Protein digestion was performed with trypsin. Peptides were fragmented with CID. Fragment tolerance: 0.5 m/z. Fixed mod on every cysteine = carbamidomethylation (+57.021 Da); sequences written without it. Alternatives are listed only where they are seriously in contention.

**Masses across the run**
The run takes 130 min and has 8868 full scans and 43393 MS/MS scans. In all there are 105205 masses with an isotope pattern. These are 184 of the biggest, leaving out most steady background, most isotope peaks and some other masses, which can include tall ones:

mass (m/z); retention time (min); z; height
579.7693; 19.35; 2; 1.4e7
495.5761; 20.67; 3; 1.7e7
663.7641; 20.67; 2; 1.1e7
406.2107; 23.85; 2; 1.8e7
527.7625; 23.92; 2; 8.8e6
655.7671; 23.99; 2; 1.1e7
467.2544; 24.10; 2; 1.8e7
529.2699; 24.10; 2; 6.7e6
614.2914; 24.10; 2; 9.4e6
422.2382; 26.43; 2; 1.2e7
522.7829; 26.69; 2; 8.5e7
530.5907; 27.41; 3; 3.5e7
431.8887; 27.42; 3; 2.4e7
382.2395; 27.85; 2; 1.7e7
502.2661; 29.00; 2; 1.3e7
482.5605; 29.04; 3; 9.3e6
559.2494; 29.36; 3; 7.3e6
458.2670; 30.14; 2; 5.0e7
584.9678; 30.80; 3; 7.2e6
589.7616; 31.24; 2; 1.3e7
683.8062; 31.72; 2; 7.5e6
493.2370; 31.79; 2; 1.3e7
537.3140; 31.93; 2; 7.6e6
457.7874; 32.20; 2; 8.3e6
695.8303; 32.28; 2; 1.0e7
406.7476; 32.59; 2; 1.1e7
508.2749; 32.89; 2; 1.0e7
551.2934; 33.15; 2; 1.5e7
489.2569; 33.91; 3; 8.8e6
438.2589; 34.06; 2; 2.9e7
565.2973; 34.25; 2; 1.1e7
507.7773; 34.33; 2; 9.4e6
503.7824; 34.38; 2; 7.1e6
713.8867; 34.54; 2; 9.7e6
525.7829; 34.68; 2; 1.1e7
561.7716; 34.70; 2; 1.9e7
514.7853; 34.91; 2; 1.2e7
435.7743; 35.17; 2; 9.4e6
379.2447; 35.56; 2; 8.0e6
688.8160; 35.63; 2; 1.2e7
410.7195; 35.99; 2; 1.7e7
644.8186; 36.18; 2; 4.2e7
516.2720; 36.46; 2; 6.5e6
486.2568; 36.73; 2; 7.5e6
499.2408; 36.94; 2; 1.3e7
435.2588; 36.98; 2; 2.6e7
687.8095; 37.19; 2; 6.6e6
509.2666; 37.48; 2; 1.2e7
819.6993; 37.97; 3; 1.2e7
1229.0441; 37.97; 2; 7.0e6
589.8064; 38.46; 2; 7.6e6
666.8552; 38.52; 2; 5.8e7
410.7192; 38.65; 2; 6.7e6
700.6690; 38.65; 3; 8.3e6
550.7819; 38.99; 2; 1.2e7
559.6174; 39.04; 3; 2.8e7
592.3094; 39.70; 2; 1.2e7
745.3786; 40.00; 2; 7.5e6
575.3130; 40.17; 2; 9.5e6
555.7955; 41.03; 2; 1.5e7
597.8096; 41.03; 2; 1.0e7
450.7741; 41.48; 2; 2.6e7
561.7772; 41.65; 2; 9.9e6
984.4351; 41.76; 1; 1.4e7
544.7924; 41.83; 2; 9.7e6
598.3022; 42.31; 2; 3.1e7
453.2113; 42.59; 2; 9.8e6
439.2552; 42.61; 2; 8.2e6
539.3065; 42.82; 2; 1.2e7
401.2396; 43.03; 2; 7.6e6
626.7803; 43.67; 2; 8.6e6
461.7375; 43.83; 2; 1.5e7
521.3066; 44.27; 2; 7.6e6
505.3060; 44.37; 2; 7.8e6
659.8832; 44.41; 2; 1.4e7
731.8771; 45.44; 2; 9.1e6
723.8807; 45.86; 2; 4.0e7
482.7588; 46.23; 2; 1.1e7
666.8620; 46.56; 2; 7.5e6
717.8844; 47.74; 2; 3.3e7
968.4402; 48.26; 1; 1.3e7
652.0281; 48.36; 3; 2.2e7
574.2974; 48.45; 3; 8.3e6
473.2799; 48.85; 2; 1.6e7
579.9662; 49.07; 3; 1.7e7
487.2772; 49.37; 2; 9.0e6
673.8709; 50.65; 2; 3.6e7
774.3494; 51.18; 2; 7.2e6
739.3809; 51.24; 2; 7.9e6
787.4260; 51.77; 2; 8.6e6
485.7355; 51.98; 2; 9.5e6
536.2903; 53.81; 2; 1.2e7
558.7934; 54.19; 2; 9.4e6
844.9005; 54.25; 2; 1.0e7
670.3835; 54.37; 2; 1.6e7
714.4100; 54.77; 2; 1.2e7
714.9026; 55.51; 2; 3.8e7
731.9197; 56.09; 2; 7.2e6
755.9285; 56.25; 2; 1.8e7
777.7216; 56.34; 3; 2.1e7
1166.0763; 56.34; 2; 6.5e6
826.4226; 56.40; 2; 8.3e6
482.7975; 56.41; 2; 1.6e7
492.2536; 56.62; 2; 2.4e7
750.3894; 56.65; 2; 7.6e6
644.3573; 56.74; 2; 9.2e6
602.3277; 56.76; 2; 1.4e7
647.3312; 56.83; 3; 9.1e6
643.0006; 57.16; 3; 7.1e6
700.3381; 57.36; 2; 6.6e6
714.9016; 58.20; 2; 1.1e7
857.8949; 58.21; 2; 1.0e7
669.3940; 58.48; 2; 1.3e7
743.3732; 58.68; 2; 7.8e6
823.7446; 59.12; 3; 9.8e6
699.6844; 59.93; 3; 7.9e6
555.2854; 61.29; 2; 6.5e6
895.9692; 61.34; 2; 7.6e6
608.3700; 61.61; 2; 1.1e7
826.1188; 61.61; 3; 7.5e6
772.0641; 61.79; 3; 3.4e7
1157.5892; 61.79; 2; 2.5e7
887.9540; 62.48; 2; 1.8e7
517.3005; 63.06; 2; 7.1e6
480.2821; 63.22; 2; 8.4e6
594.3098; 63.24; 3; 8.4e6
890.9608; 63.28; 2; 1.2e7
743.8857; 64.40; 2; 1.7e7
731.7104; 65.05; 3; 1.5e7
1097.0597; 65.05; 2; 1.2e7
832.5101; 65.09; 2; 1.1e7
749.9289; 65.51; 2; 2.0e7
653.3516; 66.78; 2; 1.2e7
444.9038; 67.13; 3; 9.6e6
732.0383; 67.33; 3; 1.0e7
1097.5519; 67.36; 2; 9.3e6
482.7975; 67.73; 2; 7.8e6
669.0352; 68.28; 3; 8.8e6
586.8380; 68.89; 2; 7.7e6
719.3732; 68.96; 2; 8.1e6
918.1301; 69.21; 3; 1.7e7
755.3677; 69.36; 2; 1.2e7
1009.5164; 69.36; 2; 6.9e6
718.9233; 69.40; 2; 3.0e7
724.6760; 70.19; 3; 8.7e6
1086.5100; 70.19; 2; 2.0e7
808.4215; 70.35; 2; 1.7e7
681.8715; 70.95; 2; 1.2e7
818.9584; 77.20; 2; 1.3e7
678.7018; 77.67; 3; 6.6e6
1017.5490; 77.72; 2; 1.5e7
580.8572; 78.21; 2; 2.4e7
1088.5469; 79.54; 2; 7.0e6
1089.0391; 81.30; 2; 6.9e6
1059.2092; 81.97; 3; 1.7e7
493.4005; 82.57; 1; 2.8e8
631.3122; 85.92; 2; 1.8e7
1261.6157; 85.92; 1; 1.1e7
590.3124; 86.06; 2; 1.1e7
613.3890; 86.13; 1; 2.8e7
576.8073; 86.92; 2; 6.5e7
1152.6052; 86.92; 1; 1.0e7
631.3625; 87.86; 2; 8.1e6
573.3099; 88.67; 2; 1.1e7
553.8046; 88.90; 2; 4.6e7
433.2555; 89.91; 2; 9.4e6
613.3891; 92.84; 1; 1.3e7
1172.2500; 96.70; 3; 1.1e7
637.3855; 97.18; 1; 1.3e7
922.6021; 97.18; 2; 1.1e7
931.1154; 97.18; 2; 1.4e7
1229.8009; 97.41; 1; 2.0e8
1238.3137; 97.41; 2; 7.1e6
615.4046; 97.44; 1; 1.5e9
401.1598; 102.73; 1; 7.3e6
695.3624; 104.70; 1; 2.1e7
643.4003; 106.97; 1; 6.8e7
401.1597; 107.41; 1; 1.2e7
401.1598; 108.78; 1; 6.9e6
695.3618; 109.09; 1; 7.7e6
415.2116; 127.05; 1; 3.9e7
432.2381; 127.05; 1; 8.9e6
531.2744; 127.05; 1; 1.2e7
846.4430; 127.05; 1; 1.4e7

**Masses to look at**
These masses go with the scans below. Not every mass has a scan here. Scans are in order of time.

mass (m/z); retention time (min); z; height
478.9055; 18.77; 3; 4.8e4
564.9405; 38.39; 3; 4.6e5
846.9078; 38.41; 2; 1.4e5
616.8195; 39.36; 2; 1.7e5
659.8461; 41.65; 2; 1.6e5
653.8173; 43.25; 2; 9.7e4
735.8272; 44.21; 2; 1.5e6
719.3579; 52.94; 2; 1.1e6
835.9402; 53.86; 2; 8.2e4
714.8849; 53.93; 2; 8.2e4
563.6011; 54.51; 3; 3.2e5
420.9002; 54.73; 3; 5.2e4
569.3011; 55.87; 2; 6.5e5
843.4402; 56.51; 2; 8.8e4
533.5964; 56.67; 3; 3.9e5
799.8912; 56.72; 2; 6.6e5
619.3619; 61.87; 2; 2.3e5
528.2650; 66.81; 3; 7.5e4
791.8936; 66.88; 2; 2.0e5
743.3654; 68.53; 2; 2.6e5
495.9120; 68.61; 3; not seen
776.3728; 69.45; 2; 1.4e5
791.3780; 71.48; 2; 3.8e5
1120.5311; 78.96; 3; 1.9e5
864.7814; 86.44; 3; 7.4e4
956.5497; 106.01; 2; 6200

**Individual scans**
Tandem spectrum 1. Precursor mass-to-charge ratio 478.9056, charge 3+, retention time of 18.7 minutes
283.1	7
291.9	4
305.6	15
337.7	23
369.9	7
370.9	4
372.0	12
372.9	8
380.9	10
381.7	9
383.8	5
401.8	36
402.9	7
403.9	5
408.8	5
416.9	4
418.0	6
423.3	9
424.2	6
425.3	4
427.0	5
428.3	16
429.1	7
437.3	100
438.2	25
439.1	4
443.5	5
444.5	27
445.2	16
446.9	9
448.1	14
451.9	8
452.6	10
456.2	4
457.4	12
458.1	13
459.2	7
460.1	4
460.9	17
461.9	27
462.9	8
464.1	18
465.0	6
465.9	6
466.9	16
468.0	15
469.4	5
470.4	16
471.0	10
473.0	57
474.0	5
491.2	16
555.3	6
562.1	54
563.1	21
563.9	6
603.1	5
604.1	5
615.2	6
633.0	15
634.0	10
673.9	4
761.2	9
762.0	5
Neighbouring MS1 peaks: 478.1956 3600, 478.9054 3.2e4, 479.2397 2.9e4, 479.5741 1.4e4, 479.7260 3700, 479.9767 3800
What each peak is: 437.3 [b8^2], 562.1 [y6], 401.8 [b7^2], 337.7 [b6^2], 563.1 [y6+i], 491.2 [y5], 633.0 [y7], 380.9 [y8^2], 761.2 [y8], 762.0 [y8+i], 456.2 [b4]
Top candidate: LRGEAM(ox)QAASDAAK (prob. 90%)

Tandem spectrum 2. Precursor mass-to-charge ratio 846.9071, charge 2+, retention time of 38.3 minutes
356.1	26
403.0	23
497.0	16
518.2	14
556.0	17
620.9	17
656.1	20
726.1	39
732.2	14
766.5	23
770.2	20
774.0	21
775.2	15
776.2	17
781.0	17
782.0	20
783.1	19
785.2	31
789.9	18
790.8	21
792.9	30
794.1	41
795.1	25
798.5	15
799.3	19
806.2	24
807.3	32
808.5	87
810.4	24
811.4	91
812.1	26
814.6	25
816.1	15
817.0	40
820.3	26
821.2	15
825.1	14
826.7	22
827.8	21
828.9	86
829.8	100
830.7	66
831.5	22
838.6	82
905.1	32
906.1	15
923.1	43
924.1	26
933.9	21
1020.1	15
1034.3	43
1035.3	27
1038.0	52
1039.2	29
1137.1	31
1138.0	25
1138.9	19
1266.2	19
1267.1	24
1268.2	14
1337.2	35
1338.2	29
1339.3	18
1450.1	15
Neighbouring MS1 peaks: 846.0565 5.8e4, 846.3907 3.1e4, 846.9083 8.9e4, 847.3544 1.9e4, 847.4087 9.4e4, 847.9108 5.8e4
What each peak is: 838.6 [prec-NH3^2], 1038.0 [y8], 923.1 [y7], 794.1 [y6], 726.1 [y12^2], 1337.2 [y11], 1137.1 [y9], 1039.2 [y8+i], 1338.2 [y11+i], 356.1 [b3], 924.1 [y7+i], 1138.0 [y9+i], 795.1 [y6+i], 403.0 [y3], 1266.2 [y10], 556.0 [b5], 1020.1 [y8-H2O], 518.2 [y4]
Top candidate: NQLAEVDEFEDKQK (prob. 99%)

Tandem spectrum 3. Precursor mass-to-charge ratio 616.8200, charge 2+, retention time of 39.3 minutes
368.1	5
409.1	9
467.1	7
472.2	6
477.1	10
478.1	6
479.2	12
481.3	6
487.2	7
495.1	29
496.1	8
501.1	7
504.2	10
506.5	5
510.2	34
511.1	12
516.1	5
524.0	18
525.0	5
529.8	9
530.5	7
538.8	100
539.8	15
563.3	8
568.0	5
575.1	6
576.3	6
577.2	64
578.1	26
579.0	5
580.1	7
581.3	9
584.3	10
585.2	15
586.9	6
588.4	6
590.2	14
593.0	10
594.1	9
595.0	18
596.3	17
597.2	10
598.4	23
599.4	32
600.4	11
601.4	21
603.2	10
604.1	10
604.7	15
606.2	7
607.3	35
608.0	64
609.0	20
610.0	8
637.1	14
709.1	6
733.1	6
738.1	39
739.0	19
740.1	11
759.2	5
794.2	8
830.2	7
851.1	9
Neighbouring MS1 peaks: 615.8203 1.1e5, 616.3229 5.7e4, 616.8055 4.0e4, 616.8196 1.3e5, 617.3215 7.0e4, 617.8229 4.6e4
What each peak is: 538.8 [y10^2], 608.0 [prec-H2O^2], 738.1 [y6], 510.2 [y9^2], 495.1 [b6], 739.0 [y6+i], 524.0 [y4], 637.1 [y5], 477.1 [b6-H2O], 409.1 [y3], 496.1 [b6+i], 467.1 [a6], 709.1 [b8], 525.0 [y4+i]
Top candidate: GVGPALTIDSM(ox)R (prob. 99%)

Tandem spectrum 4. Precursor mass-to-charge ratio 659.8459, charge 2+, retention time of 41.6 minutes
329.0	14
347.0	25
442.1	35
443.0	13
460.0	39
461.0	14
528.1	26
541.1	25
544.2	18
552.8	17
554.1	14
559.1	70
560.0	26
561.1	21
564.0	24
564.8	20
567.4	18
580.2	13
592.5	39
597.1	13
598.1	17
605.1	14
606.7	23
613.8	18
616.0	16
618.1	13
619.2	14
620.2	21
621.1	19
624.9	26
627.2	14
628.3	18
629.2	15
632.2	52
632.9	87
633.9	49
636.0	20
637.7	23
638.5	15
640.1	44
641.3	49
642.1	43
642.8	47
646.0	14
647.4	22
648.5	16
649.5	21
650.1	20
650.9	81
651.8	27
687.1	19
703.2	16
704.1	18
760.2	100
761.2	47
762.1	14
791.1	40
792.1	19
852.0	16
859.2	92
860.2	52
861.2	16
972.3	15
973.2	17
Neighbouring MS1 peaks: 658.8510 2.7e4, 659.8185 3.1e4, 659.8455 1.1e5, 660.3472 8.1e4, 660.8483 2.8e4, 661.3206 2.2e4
What each peak is: 760.2 [y8], 859.2 [y9 or b10], 650.9 [prec-H2O^2], 559.1 [b6], 632.2 [y6], 761.2 [y8+i], 460.0 [y4 or b5], 442.1 [b5-H2O], 560.0 [b6+i], 347.0 [y3 or b4], 541.1 [b6-H2O], 687.1 [b8], 598.1 [b7-H2O], 616.0 [b7], 703.2 [y7], 972.3 [b11 or y10], 329.0 [b4-H2O or y3-H2O], 443.0 [b5-H2O+i]
Top candidate: DSGSIVGAATIEAK (prob. 99%)

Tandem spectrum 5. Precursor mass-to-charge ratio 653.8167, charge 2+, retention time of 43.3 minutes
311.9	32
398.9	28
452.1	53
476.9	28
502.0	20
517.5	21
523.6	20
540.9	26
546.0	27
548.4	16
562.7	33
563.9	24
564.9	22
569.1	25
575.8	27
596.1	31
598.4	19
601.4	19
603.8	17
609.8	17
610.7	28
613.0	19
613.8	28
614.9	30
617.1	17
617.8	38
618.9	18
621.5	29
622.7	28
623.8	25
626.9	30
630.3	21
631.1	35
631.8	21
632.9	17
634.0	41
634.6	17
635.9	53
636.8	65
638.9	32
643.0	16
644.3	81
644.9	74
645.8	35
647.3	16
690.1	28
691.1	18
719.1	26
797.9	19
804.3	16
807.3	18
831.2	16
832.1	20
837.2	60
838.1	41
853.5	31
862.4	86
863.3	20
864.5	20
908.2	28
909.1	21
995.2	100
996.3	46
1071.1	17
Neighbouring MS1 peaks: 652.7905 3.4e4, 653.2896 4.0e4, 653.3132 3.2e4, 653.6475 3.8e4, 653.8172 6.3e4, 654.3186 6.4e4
What each peak is: 995.2 [y10], 644.9 [prec-H2O^2], 837.2 [y8], 452.1 [b5-H2O], 996.3 [y10+i], 838.1 [y8+i], 311.9 [b3], 596.1 [y12^2], 690.1 [y7], 908.2 [y9], 398.9 [b4], 476.9 [y5], 909.1 [y9+i], 617.1 [b6]
Top candidate: DPVSAFNVSADGK (prob. 95%)

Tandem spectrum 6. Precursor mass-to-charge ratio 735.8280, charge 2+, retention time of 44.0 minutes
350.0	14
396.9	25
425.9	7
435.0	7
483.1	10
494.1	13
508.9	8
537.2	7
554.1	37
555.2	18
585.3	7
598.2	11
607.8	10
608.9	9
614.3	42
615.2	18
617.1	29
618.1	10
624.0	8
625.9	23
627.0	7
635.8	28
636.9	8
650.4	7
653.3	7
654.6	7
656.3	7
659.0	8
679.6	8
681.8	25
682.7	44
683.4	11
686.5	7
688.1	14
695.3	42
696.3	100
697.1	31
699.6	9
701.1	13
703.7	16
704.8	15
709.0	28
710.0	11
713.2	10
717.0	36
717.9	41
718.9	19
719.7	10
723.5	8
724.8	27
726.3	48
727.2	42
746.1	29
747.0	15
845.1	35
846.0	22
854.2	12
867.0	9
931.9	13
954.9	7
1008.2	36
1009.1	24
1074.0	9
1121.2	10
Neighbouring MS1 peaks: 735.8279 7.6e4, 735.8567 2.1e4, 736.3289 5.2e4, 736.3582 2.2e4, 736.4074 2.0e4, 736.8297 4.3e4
What each peak is: 1008.2 [y8], 845.1 [y7], 617.1 [y5], 746.1 [y6], 396.9 [y3], 1009.1 [y8+i], 846.0 [y7+i], 747.0 [y6+i], 350.0 [b3], 854.2 [b7], 1121.2 [y9], 618.1 [y5+i], 435.0 [a4]
Top candidate: M(ox)SDLYVEGYSYK (prob. 99%)

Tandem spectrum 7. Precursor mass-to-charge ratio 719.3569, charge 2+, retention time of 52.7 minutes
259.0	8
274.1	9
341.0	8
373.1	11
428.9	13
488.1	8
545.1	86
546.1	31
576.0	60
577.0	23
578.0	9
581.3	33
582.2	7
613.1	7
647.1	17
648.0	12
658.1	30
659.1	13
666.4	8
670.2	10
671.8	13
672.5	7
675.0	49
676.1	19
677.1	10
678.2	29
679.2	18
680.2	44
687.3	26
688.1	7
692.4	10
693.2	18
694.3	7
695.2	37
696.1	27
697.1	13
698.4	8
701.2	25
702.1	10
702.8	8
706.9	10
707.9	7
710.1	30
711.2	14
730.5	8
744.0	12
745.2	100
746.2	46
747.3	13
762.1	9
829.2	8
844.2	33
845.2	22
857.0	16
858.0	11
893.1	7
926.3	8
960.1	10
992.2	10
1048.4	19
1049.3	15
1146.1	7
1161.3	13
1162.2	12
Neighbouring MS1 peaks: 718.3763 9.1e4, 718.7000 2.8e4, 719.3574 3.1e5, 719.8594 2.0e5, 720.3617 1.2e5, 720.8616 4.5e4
What each peak is: 745.2 [y7], 545.1 [y5], 576.0 [b5-H2O], 675.0 [b6-H2O], 746.2 [y7+i], 581.3 [y11^2], 844.2 [y8], 546.1 [y5+i], 710.1 [prec-H2O^2], 658.1 [y6], 577.0 [b5-H2O+i], 845.2 [y8+i], 676.1 [b6-H2O+i], 1048.4 [y10], 693.2 [b6], 1049.3 [y10+i], 659.1 [y6+i], 1161.3 [y11], 428.9 [b4-H2O], 1162.2 [y11+i], 373.1 [y3], 274.1 [y2], 762.1 [b7-H2O], 259.0 [b2-H2O], 488.1 [y4], 1146.1 [b11-H2O], 893.1 [b8], 694.3 [b6+i]
Top candidate: EM(ox)IGM(ox)VSIGDVVR (prob. 99%)

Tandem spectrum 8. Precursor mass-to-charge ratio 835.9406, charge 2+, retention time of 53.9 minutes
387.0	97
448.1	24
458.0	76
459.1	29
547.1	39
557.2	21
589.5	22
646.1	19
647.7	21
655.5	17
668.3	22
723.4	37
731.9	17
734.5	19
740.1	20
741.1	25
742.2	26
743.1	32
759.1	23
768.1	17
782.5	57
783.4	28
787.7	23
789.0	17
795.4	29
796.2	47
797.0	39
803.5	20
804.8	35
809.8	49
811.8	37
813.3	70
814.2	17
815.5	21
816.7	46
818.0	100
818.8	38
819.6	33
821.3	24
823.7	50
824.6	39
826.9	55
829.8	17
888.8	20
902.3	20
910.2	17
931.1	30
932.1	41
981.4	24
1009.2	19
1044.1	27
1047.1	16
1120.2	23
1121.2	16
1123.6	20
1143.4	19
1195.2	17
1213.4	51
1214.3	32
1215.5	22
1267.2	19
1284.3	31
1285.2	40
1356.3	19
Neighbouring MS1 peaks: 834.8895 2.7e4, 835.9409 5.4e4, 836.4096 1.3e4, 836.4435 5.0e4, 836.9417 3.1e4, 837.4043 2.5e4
What each peak is: 387.0 [y3], 458.0 [y4], 826.9 [prec-H2O^2], 1213.4 [b12], 743.1 [y7], 1214.3 [b12+i], 459.1 [y4+i], 981.4 [b10-H2O], 557.2 [y5], 740.1 [b7], 1143.4 [y11]
Top candidate: NSINVVLTSADVAPDR (prob. 99%)

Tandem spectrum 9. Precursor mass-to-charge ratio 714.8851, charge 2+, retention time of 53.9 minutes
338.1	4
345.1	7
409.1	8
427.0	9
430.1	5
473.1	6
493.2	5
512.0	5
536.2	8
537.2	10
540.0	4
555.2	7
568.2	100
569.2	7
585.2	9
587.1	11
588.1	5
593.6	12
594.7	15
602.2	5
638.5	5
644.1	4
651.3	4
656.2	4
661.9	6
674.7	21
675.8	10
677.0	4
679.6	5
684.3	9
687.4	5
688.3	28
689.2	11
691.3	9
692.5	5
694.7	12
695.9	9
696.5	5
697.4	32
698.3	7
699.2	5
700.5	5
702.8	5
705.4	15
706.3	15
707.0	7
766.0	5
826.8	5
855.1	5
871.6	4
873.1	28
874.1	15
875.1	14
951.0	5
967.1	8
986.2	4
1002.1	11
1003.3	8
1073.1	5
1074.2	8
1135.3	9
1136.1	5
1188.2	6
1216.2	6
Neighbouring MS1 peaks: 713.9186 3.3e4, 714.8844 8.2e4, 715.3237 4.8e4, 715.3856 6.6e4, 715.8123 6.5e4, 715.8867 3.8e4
What each peak is: 688.3 [y6], 705.4 [prec-H2O^2], 593.6 [y10^2], 587.1 [y5], 689.2 [y6+i], 1002.1 [y8], 537.2 [y9^2 or b5-H2O], 427.0 [b4], 409.1 [b4-H2O], 1003.3 [y8+i], 555.2 [b5], 345.1 [y3], 473.1 [y4], 588.1 [y5+i], 338.1 [b3-H2O]
Top candidate: EILAQWTNQGIR (prob. 99%)

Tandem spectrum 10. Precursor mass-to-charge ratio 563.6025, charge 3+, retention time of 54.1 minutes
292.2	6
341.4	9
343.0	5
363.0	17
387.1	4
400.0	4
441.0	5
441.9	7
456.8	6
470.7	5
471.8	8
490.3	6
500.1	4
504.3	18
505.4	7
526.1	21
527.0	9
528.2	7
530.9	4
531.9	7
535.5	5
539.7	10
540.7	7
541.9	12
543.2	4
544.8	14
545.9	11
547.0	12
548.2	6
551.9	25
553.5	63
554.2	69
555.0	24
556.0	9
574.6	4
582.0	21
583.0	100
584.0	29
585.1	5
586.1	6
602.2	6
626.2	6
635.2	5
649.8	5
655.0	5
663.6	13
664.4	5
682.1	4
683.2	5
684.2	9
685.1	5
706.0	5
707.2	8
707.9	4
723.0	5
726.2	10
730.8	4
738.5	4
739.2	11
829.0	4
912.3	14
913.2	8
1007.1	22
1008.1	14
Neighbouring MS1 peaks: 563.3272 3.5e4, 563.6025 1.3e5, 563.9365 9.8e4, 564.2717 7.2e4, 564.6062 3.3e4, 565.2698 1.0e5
What each peak is: 583.0 [y5], 554.2 [b9^2], 584.0 [y5+i], 1007.1 [b8], 582.0 [b10^2], 526.1 [y4], 504.3 [b8^2], 363.0 [y3], 1008.1 [b8+i], 544.8 [b9-H2O^2], 663.6 [b11^2], 739.2 [y12^2], 341.4 [y6^2], 527.0 [y4+i], 707.2 [b12^2], 602.2 [y10^2], 682.1 [y6]
Top candidate: LVSWYDNEVGYSTR (prob. 99%)

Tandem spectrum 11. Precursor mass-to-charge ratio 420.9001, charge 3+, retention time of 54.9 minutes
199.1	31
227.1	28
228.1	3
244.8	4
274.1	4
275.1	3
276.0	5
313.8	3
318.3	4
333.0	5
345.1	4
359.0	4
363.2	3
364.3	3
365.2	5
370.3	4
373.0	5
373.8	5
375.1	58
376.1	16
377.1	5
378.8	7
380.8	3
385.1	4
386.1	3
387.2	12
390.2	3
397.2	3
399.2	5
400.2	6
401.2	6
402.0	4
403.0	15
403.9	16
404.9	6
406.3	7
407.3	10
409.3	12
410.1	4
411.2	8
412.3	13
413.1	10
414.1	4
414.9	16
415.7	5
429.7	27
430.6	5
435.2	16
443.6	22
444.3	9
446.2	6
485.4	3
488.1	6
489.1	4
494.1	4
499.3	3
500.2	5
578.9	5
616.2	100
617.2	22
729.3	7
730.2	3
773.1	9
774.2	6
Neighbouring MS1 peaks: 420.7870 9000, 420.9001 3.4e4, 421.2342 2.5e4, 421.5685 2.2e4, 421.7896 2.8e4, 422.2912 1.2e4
What each peak is: 375.1 [y3], 443.6 [b7^2], 414.9 [prec-H2O^3], 376.1 [y3+i], 435.2 [b7-NH3^2 or b7-H2O^2], 387.2 [b6^2], 773.1 [b6], 488.1 [y4], 774.2 [b6+i], 274.1 [y2]
Top candidate: NFHINFITVR (prob. 98%)

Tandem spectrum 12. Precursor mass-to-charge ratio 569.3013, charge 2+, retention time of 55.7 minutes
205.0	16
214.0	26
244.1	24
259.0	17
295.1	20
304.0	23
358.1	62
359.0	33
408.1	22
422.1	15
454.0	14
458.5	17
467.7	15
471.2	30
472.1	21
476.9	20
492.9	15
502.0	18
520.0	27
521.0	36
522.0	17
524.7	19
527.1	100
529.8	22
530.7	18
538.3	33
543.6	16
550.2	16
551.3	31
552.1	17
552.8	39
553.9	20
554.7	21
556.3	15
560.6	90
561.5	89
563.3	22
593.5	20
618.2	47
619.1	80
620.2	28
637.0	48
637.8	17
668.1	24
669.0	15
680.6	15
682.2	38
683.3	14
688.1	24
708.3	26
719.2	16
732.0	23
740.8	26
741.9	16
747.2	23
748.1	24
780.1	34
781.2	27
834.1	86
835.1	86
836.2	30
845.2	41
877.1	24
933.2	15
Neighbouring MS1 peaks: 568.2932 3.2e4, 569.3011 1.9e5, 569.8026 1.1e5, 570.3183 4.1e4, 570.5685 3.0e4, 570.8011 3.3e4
What each peak is: 834.1 [y7], 358.1 [y3], 618.2 [y5], 780.1 [b7], 471.2 [y4], 520.0 [b5], 244.1 [y2], 304.0 [b3], 502.0 [b5-H2O], 205.0 [b2], 933.2 [y8]
Top candidate: FGVTDFINPK (prob. 45%) or FGVTDFLNPK (prob. 45%)
Leucine and isoleucine cannot be told apart here.

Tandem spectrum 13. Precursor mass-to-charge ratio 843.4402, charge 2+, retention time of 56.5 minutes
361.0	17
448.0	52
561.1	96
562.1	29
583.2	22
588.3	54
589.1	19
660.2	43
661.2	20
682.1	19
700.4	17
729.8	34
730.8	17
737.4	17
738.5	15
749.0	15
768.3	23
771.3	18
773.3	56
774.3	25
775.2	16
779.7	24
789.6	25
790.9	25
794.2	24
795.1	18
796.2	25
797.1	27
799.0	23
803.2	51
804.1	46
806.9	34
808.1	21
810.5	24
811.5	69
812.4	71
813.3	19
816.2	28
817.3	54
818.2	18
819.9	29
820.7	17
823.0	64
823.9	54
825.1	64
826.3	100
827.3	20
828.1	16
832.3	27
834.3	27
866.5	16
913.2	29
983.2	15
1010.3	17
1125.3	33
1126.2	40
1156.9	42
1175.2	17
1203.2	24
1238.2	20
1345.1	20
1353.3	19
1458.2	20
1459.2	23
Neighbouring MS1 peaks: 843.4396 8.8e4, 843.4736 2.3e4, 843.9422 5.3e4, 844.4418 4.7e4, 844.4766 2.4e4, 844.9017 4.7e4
What each peak is: 561.1 [y5], 773.3 [y7], 448.0 [y4], 660.2 [y6], 729.8 [y13^2], 1125.3 [b10], 913.2 [b8], 562.1 [y5+i], 834.3 [prec-H2O^2], 797.1 [b7-NH3], 774.3 [y7+i], 796.2 [b7-H2O], 661.2 [y6+i], 682.1 [b6-H2O], 361.0 [y3]
Top candidate: VQIEDDNVLVISGER (prob. 99%)

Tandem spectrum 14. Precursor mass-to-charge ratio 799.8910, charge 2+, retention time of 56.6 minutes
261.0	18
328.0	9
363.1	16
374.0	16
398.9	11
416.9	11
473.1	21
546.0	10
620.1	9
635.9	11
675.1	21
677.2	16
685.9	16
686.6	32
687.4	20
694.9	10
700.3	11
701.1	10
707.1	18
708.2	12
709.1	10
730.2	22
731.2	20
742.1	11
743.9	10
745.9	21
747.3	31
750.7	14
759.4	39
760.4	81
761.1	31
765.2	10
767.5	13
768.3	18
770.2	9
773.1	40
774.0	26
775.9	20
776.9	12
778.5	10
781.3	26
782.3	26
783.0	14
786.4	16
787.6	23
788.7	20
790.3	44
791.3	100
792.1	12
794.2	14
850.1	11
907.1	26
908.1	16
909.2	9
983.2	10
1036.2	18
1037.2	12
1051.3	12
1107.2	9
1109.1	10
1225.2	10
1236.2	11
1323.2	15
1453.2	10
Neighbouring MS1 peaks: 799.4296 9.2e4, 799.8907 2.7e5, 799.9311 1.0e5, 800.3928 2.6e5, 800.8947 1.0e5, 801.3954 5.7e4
What each peak is: 907.1 [y8], 675.1 [b6-NH3], 473.1 [y4], 707.1 [y6], 1036.2 [y9], 261.0 [y2], 374.0 [y3], 363.1 [b3], 908.1 [y8+i], 1323.2 [y12], 794.2 [y7], 1037.2 [y9+i], 1236.2 [y11], 416.9 [b4-NH3], 546.0 [b5-NH3], 1225.2 [b11], 620.1 [y5]
Top candidate: QFSAEEISSM(ox)VLNK (prob. 99%)

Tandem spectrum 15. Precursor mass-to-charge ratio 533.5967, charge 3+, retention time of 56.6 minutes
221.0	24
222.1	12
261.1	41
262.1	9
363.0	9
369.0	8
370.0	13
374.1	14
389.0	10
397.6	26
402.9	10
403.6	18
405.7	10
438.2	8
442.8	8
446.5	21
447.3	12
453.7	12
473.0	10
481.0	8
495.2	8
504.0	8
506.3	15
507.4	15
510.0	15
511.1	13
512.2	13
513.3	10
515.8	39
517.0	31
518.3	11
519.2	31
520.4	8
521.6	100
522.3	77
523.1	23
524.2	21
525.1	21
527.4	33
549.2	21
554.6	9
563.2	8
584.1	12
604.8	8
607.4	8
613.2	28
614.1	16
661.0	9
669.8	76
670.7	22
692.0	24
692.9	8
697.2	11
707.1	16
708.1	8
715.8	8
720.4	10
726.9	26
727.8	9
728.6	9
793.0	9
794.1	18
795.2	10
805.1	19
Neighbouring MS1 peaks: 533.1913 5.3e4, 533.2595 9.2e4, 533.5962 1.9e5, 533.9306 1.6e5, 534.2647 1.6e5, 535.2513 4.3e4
The same neutral mass as scan 14, at another charge and at about the same time. Recurring here: that scan's b3, y2, y3, y4, y6 and y7.
What each peak is: 669.8 [b12^2], 261.1 [y2], 527.4 [prec-H2O^3], 519.2 [y9^2], 613.2 [b11^2], 726.9 [b13^2 or y13-H2O^2], 397.6 [y7^2], 692.0 [b6], 446.5 [b8^2], 805.1 [b7], 794.1 [y7], 707.1 [y6], 374.1 [y3], 473.0 [y4], 795.2 [y7+i], 363.0 [b3], 692.9 [b6+i], 708.1 [y6+i], 563.2 [b5]
Top candidate: QFSAEEISSM(ox)VLNK (prob. 99%)

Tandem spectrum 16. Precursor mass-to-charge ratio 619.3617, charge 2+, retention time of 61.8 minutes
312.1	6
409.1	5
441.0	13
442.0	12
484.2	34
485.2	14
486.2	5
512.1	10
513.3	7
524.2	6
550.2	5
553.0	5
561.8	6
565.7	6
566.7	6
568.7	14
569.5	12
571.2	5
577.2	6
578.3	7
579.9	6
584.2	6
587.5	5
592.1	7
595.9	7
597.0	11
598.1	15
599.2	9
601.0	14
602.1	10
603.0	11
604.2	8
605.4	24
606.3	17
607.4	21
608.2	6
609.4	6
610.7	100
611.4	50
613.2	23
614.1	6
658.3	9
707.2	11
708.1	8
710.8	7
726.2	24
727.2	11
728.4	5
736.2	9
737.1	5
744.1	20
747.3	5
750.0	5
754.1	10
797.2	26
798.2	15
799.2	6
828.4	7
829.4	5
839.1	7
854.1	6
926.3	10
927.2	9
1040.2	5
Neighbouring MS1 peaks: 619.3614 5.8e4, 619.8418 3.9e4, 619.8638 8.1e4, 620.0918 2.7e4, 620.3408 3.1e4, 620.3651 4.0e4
What each peak is: 484.2 [y4], 797.2 [y7], 726.2 [y6], 613.2 [y5], 798.2 [y7+i], 568.7 [y10^2], 485.2 [y4+i], 441.0 [b4], 727.2 [y6+i], 754.1 [b7], 926.3 [y8], 512.1 [b5], 736.2 [b7-H2O], 312.1 [b3], 614.1 [y5+i], 737.1 [b7-H2O+i]
Top candidate: TPLEALEPVLR (prob. 99%)

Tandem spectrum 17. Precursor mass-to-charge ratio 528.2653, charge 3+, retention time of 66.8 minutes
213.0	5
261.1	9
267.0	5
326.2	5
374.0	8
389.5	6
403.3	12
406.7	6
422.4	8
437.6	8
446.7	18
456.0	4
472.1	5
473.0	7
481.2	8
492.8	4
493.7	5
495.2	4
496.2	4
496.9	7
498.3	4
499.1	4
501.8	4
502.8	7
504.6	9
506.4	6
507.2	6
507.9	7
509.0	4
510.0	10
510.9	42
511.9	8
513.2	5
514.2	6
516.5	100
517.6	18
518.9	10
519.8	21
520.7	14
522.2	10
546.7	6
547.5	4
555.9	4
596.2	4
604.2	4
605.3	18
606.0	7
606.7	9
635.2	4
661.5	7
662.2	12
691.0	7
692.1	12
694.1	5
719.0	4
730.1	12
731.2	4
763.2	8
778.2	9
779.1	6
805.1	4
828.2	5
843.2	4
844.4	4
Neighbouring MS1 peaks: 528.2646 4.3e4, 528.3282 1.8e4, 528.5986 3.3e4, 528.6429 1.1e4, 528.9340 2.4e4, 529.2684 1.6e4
Against scan 14, the neutral mass is about 15.99 Da lighter. The peaks in common include scan 14's y2 and y3. Moved by the same mass: that scan's y5 to 604.2, y7 to 778.2.
What each peak is: 510.9 [y9^2], 605.3 [b11^2], 446.7 [b8^2 or y8^2], 403.3 [b7^2], 692.1 [b6], 662.2 [b12^2], 522.2 [prec-H2O^3], 778.2 [y7], 261.1 [y2], 481.2 [b9-H2O^2], 374.0 [y3], 779.1 [y7+i], 604.2 [y5], 805.1 [b7]
Top candidate: QFSAEEISSMVLNK (prob. 99%)

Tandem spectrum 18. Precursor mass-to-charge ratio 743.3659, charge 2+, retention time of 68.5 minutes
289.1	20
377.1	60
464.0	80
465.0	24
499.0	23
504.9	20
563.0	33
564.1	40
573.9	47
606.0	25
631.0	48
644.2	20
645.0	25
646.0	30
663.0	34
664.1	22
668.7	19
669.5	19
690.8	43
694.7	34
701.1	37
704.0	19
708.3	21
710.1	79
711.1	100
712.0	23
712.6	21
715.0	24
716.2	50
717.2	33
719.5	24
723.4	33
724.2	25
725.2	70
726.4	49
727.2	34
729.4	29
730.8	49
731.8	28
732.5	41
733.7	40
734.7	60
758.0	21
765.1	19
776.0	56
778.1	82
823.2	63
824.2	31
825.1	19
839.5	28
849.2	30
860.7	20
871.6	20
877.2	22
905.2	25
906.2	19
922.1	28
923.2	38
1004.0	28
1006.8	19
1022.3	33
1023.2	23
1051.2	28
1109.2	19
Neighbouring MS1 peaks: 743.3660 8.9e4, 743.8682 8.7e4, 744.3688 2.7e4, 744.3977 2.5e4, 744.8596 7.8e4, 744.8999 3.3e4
What each peak is: 464.0 [y4], 710.1 [y6], 823.2 [y7], 377.1 [y3], 564.1 [b5], 923.2 [b8], 663.0 [b6], 1022.3 [b9], 563.0 [y5], 824.2 [y7+i], 922.1 [y8], 1051.2 [y9], 905.2 [b8-H2O or y8-NH3], 465.0 [y4+i], 1023.2 [b9+i]
Top candidate: ESAFEVIFVSSDR (prob. 99%)

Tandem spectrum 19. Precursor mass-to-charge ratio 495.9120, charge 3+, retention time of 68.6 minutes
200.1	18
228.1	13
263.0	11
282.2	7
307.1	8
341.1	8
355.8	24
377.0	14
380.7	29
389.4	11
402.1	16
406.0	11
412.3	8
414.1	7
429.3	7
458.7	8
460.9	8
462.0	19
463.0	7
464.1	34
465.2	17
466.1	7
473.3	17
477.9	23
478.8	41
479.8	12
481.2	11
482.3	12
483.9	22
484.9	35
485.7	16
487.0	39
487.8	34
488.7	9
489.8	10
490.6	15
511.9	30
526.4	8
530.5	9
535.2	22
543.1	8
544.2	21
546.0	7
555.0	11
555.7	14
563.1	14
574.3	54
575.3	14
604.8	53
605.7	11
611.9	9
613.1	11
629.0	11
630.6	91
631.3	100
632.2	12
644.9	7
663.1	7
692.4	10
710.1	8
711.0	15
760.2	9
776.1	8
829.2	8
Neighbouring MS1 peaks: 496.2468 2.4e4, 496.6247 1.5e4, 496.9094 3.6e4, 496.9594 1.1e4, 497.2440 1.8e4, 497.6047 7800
What each peak is: 464.1 [y4], 511.9 [b9^2], 355.8 [y6^2], 462.0 [y8^2 or b8^2], 377.0 [y3], 412.3 [y7^2], 526.4 [y9^2], 282.2 [y5^2]
Top candidate: ESAFEVIFVSSDR (prob. 90%)

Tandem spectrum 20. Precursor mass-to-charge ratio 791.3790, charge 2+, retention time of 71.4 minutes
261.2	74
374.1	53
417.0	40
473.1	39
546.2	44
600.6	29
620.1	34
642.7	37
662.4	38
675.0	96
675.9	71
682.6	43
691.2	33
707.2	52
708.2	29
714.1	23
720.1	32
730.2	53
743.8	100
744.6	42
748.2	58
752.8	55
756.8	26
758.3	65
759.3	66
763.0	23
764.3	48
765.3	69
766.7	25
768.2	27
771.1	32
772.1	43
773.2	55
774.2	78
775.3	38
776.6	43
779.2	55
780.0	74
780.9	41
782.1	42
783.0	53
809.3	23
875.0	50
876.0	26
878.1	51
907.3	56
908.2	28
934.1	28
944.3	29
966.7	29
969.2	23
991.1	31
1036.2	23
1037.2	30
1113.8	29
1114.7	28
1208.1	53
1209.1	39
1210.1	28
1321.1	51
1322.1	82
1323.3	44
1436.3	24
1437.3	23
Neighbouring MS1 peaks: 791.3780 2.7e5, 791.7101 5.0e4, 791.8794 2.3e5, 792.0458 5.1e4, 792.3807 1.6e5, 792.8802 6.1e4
Relative to scan 14, the neutral mass is about 17.02 Da lighter. Recurring here: that scan's y2, y3, y4, y5, y6, y8 and y9. Shifted by that mass: scan 14's b11 to 1208.1.
What each peak is: 675.0 [b6], 261.2 [y2], 907.3 [y8], 374.1 [y3], 1208.1 [b11], 707.2 [y6], 875.0 [b8], 546.2 [b5], 782.1 [prec-H2O^2], 417.0 [b4], 473.1 [y4], 1209.1 [b11+i], 662.4 [y12^2], 620.1 [y5], 944.3 [b9-H2O], 708.2 [y6+i], 934.1 [a9], 908.2 [y8+i], 876.0 [b8+i], 1036.2 [y9]
Top candidate: (pyro)-QFSAEEISSM(ox)VLNK (prob. 99%)

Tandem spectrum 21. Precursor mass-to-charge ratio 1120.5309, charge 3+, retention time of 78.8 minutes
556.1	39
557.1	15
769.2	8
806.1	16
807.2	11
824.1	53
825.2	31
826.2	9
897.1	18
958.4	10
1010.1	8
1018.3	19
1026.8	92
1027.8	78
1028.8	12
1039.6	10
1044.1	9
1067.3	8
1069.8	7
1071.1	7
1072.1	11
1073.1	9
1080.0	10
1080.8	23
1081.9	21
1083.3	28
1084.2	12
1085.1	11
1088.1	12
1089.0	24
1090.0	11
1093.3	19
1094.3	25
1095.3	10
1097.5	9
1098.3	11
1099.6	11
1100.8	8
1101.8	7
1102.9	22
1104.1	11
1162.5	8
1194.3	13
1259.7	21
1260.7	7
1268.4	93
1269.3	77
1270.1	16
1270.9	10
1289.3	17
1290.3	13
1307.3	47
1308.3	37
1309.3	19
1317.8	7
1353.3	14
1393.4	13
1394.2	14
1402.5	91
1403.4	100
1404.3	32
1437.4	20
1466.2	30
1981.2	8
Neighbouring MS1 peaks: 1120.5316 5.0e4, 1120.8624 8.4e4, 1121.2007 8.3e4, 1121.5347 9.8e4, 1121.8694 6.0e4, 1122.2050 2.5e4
What each peak is: 1268.4 [y22^2], 1026.8 [y17^2], 1402.5 [b26^2], 824.1 [b9], 1307.3 [b14], 556.1 [y5], 1308.3 [b14+i], 825.2 [b9+i], 1083.3 [y18^2], 1094.3 [b21^2], 1093.3 [b12], 897.1 [y8], 1289.3 [b14-H2O], 806.1 [b9-H2O], 557.1 [y5+i], 1353.3 [b25^2], 1393.4 [b26-H2O^2], 1194.3 [b13], 1290.3 [b14-H2O+i], 807.2 [b9-H2O+i], 1044.1 [y9], 769.2 [y7], 1162.5 [y20^2]
Top candidate: APIGVGDTIPDGTLPYFDENDQM(ox)QNVSIHSL (prob. 85%)

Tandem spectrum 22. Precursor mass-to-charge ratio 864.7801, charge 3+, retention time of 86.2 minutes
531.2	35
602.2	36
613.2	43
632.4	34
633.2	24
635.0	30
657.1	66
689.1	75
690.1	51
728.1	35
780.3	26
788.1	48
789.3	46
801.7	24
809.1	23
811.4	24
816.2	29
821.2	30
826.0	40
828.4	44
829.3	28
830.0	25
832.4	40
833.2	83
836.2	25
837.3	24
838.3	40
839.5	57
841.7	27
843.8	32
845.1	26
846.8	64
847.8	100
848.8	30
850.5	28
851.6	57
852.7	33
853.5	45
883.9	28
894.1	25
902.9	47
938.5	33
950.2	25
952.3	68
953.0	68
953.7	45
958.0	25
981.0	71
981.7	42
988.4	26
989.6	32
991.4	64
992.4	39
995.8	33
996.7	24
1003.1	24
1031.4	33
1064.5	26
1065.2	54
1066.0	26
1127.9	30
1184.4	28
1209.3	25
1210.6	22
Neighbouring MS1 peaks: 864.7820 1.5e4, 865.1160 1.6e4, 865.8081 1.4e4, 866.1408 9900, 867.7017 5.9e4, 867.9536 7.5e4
What each peak is: 689.1 [y6], 952.3 [b19^2], 839.5 [y16^2], 788.1 [y7], 902.9 [b18^2], 602.2 [y5], 531.2 [y4], 995.8 [b20^2], 1031.4 [b21^2], 780.3 [b15-H2O^2], 1209.3 [b24^2]
Top candidate: ARPSDTLSSIADSIYGGLVSADQLR (prob. 90%)

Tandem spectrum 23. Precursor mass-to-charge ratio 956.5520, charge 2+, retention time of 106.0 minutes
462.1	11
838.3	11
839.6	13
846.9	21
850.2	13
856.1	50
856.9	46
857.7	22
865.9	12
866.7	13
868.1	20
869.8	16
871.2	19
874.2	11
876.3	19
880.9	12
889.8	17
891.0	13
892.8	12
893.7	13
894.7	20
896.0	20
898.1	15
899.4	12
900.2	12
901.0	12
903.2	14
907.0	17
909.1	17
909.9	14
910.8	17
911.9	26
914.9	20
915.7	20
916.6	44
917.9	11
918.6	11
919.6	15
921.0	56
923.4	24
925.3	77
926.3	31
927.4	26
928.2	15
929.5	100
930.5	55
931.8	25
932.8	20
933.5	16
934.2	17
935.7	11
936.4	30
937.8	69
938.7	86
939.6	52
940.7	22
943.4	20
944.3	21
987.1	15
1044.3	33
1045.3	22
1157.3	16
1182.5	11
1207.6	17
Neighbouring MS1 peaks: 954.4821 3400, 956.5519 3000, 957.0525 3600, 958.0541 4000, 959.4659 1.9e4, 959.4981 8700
What each peak is: 925.3 [b10], 1044.3 [y9], 926.3 [b10+i], 1045.3 [y9+i], 900.2 [y17^2], 462.1 [y4]
Top candidate: ISPADGTLIGWILLSSLR (prob. 50%) or AAGRLTGAASAALAVASAARR (prob. 5%)
More than one peptide fits the precursor and some of the fragments.

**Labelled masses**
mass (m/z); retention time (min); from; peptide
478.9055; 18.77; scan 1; LRGEAM(ox)QAASDAAK
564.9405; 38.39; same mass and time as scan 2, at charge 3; NQLAEVDEFEDKQK
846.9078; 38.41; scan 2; NQLAEVDEFEDKQK
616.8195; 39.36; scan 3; GVGPALTIDSM(ox)R
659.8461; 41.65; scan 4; DSGSIVGAATIEAK
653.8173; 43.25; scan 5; DPVSAFNVSADGK
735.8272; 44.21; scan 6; M(ox)SDLYVEGYSYK
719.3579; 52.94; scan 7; EM(ox)IGM(ox)VSIGDVVR
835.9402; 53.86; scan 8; NSINVVLTSADVAPDR
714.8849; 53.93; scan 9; EILAQWTNQGIR
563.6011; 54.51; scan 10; LVSWYDNEVGYSTR
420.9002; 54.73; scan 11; NFHINFITVR
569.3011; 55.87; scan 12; FGVTDFINPK (I or L uncertain)
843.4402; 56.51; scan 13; VQIEDDNVLVISGER
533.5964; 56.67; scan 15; QFSAEEISSM(ox)VLNK
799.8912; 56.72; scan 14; QFSAEEISSM(ox)VLNK
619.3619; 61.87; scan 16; TPLEALEPVLR
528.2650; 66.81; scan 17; QFSAEEISSMVLNK
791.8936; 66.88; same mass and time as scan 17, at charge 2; QFSAEEISSMVLNK
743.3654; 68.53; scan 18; ESAFEVIFVSSDR
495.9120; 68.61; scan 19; ESAFEVIFVSSDR
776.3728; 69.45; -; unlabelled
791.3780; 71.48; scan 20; (pyro)-QFSAEEISSM(ox)VLNK
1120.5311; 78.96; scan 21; APIGVGDTIPDGTLPYFDENDQM(ox)QNVSIHSL
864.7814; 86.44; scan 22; ARPSDTLSSIADSIYGGLVSADQLR
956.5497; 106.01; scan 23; ISPADGTLIGWILLSSLR (uncertain)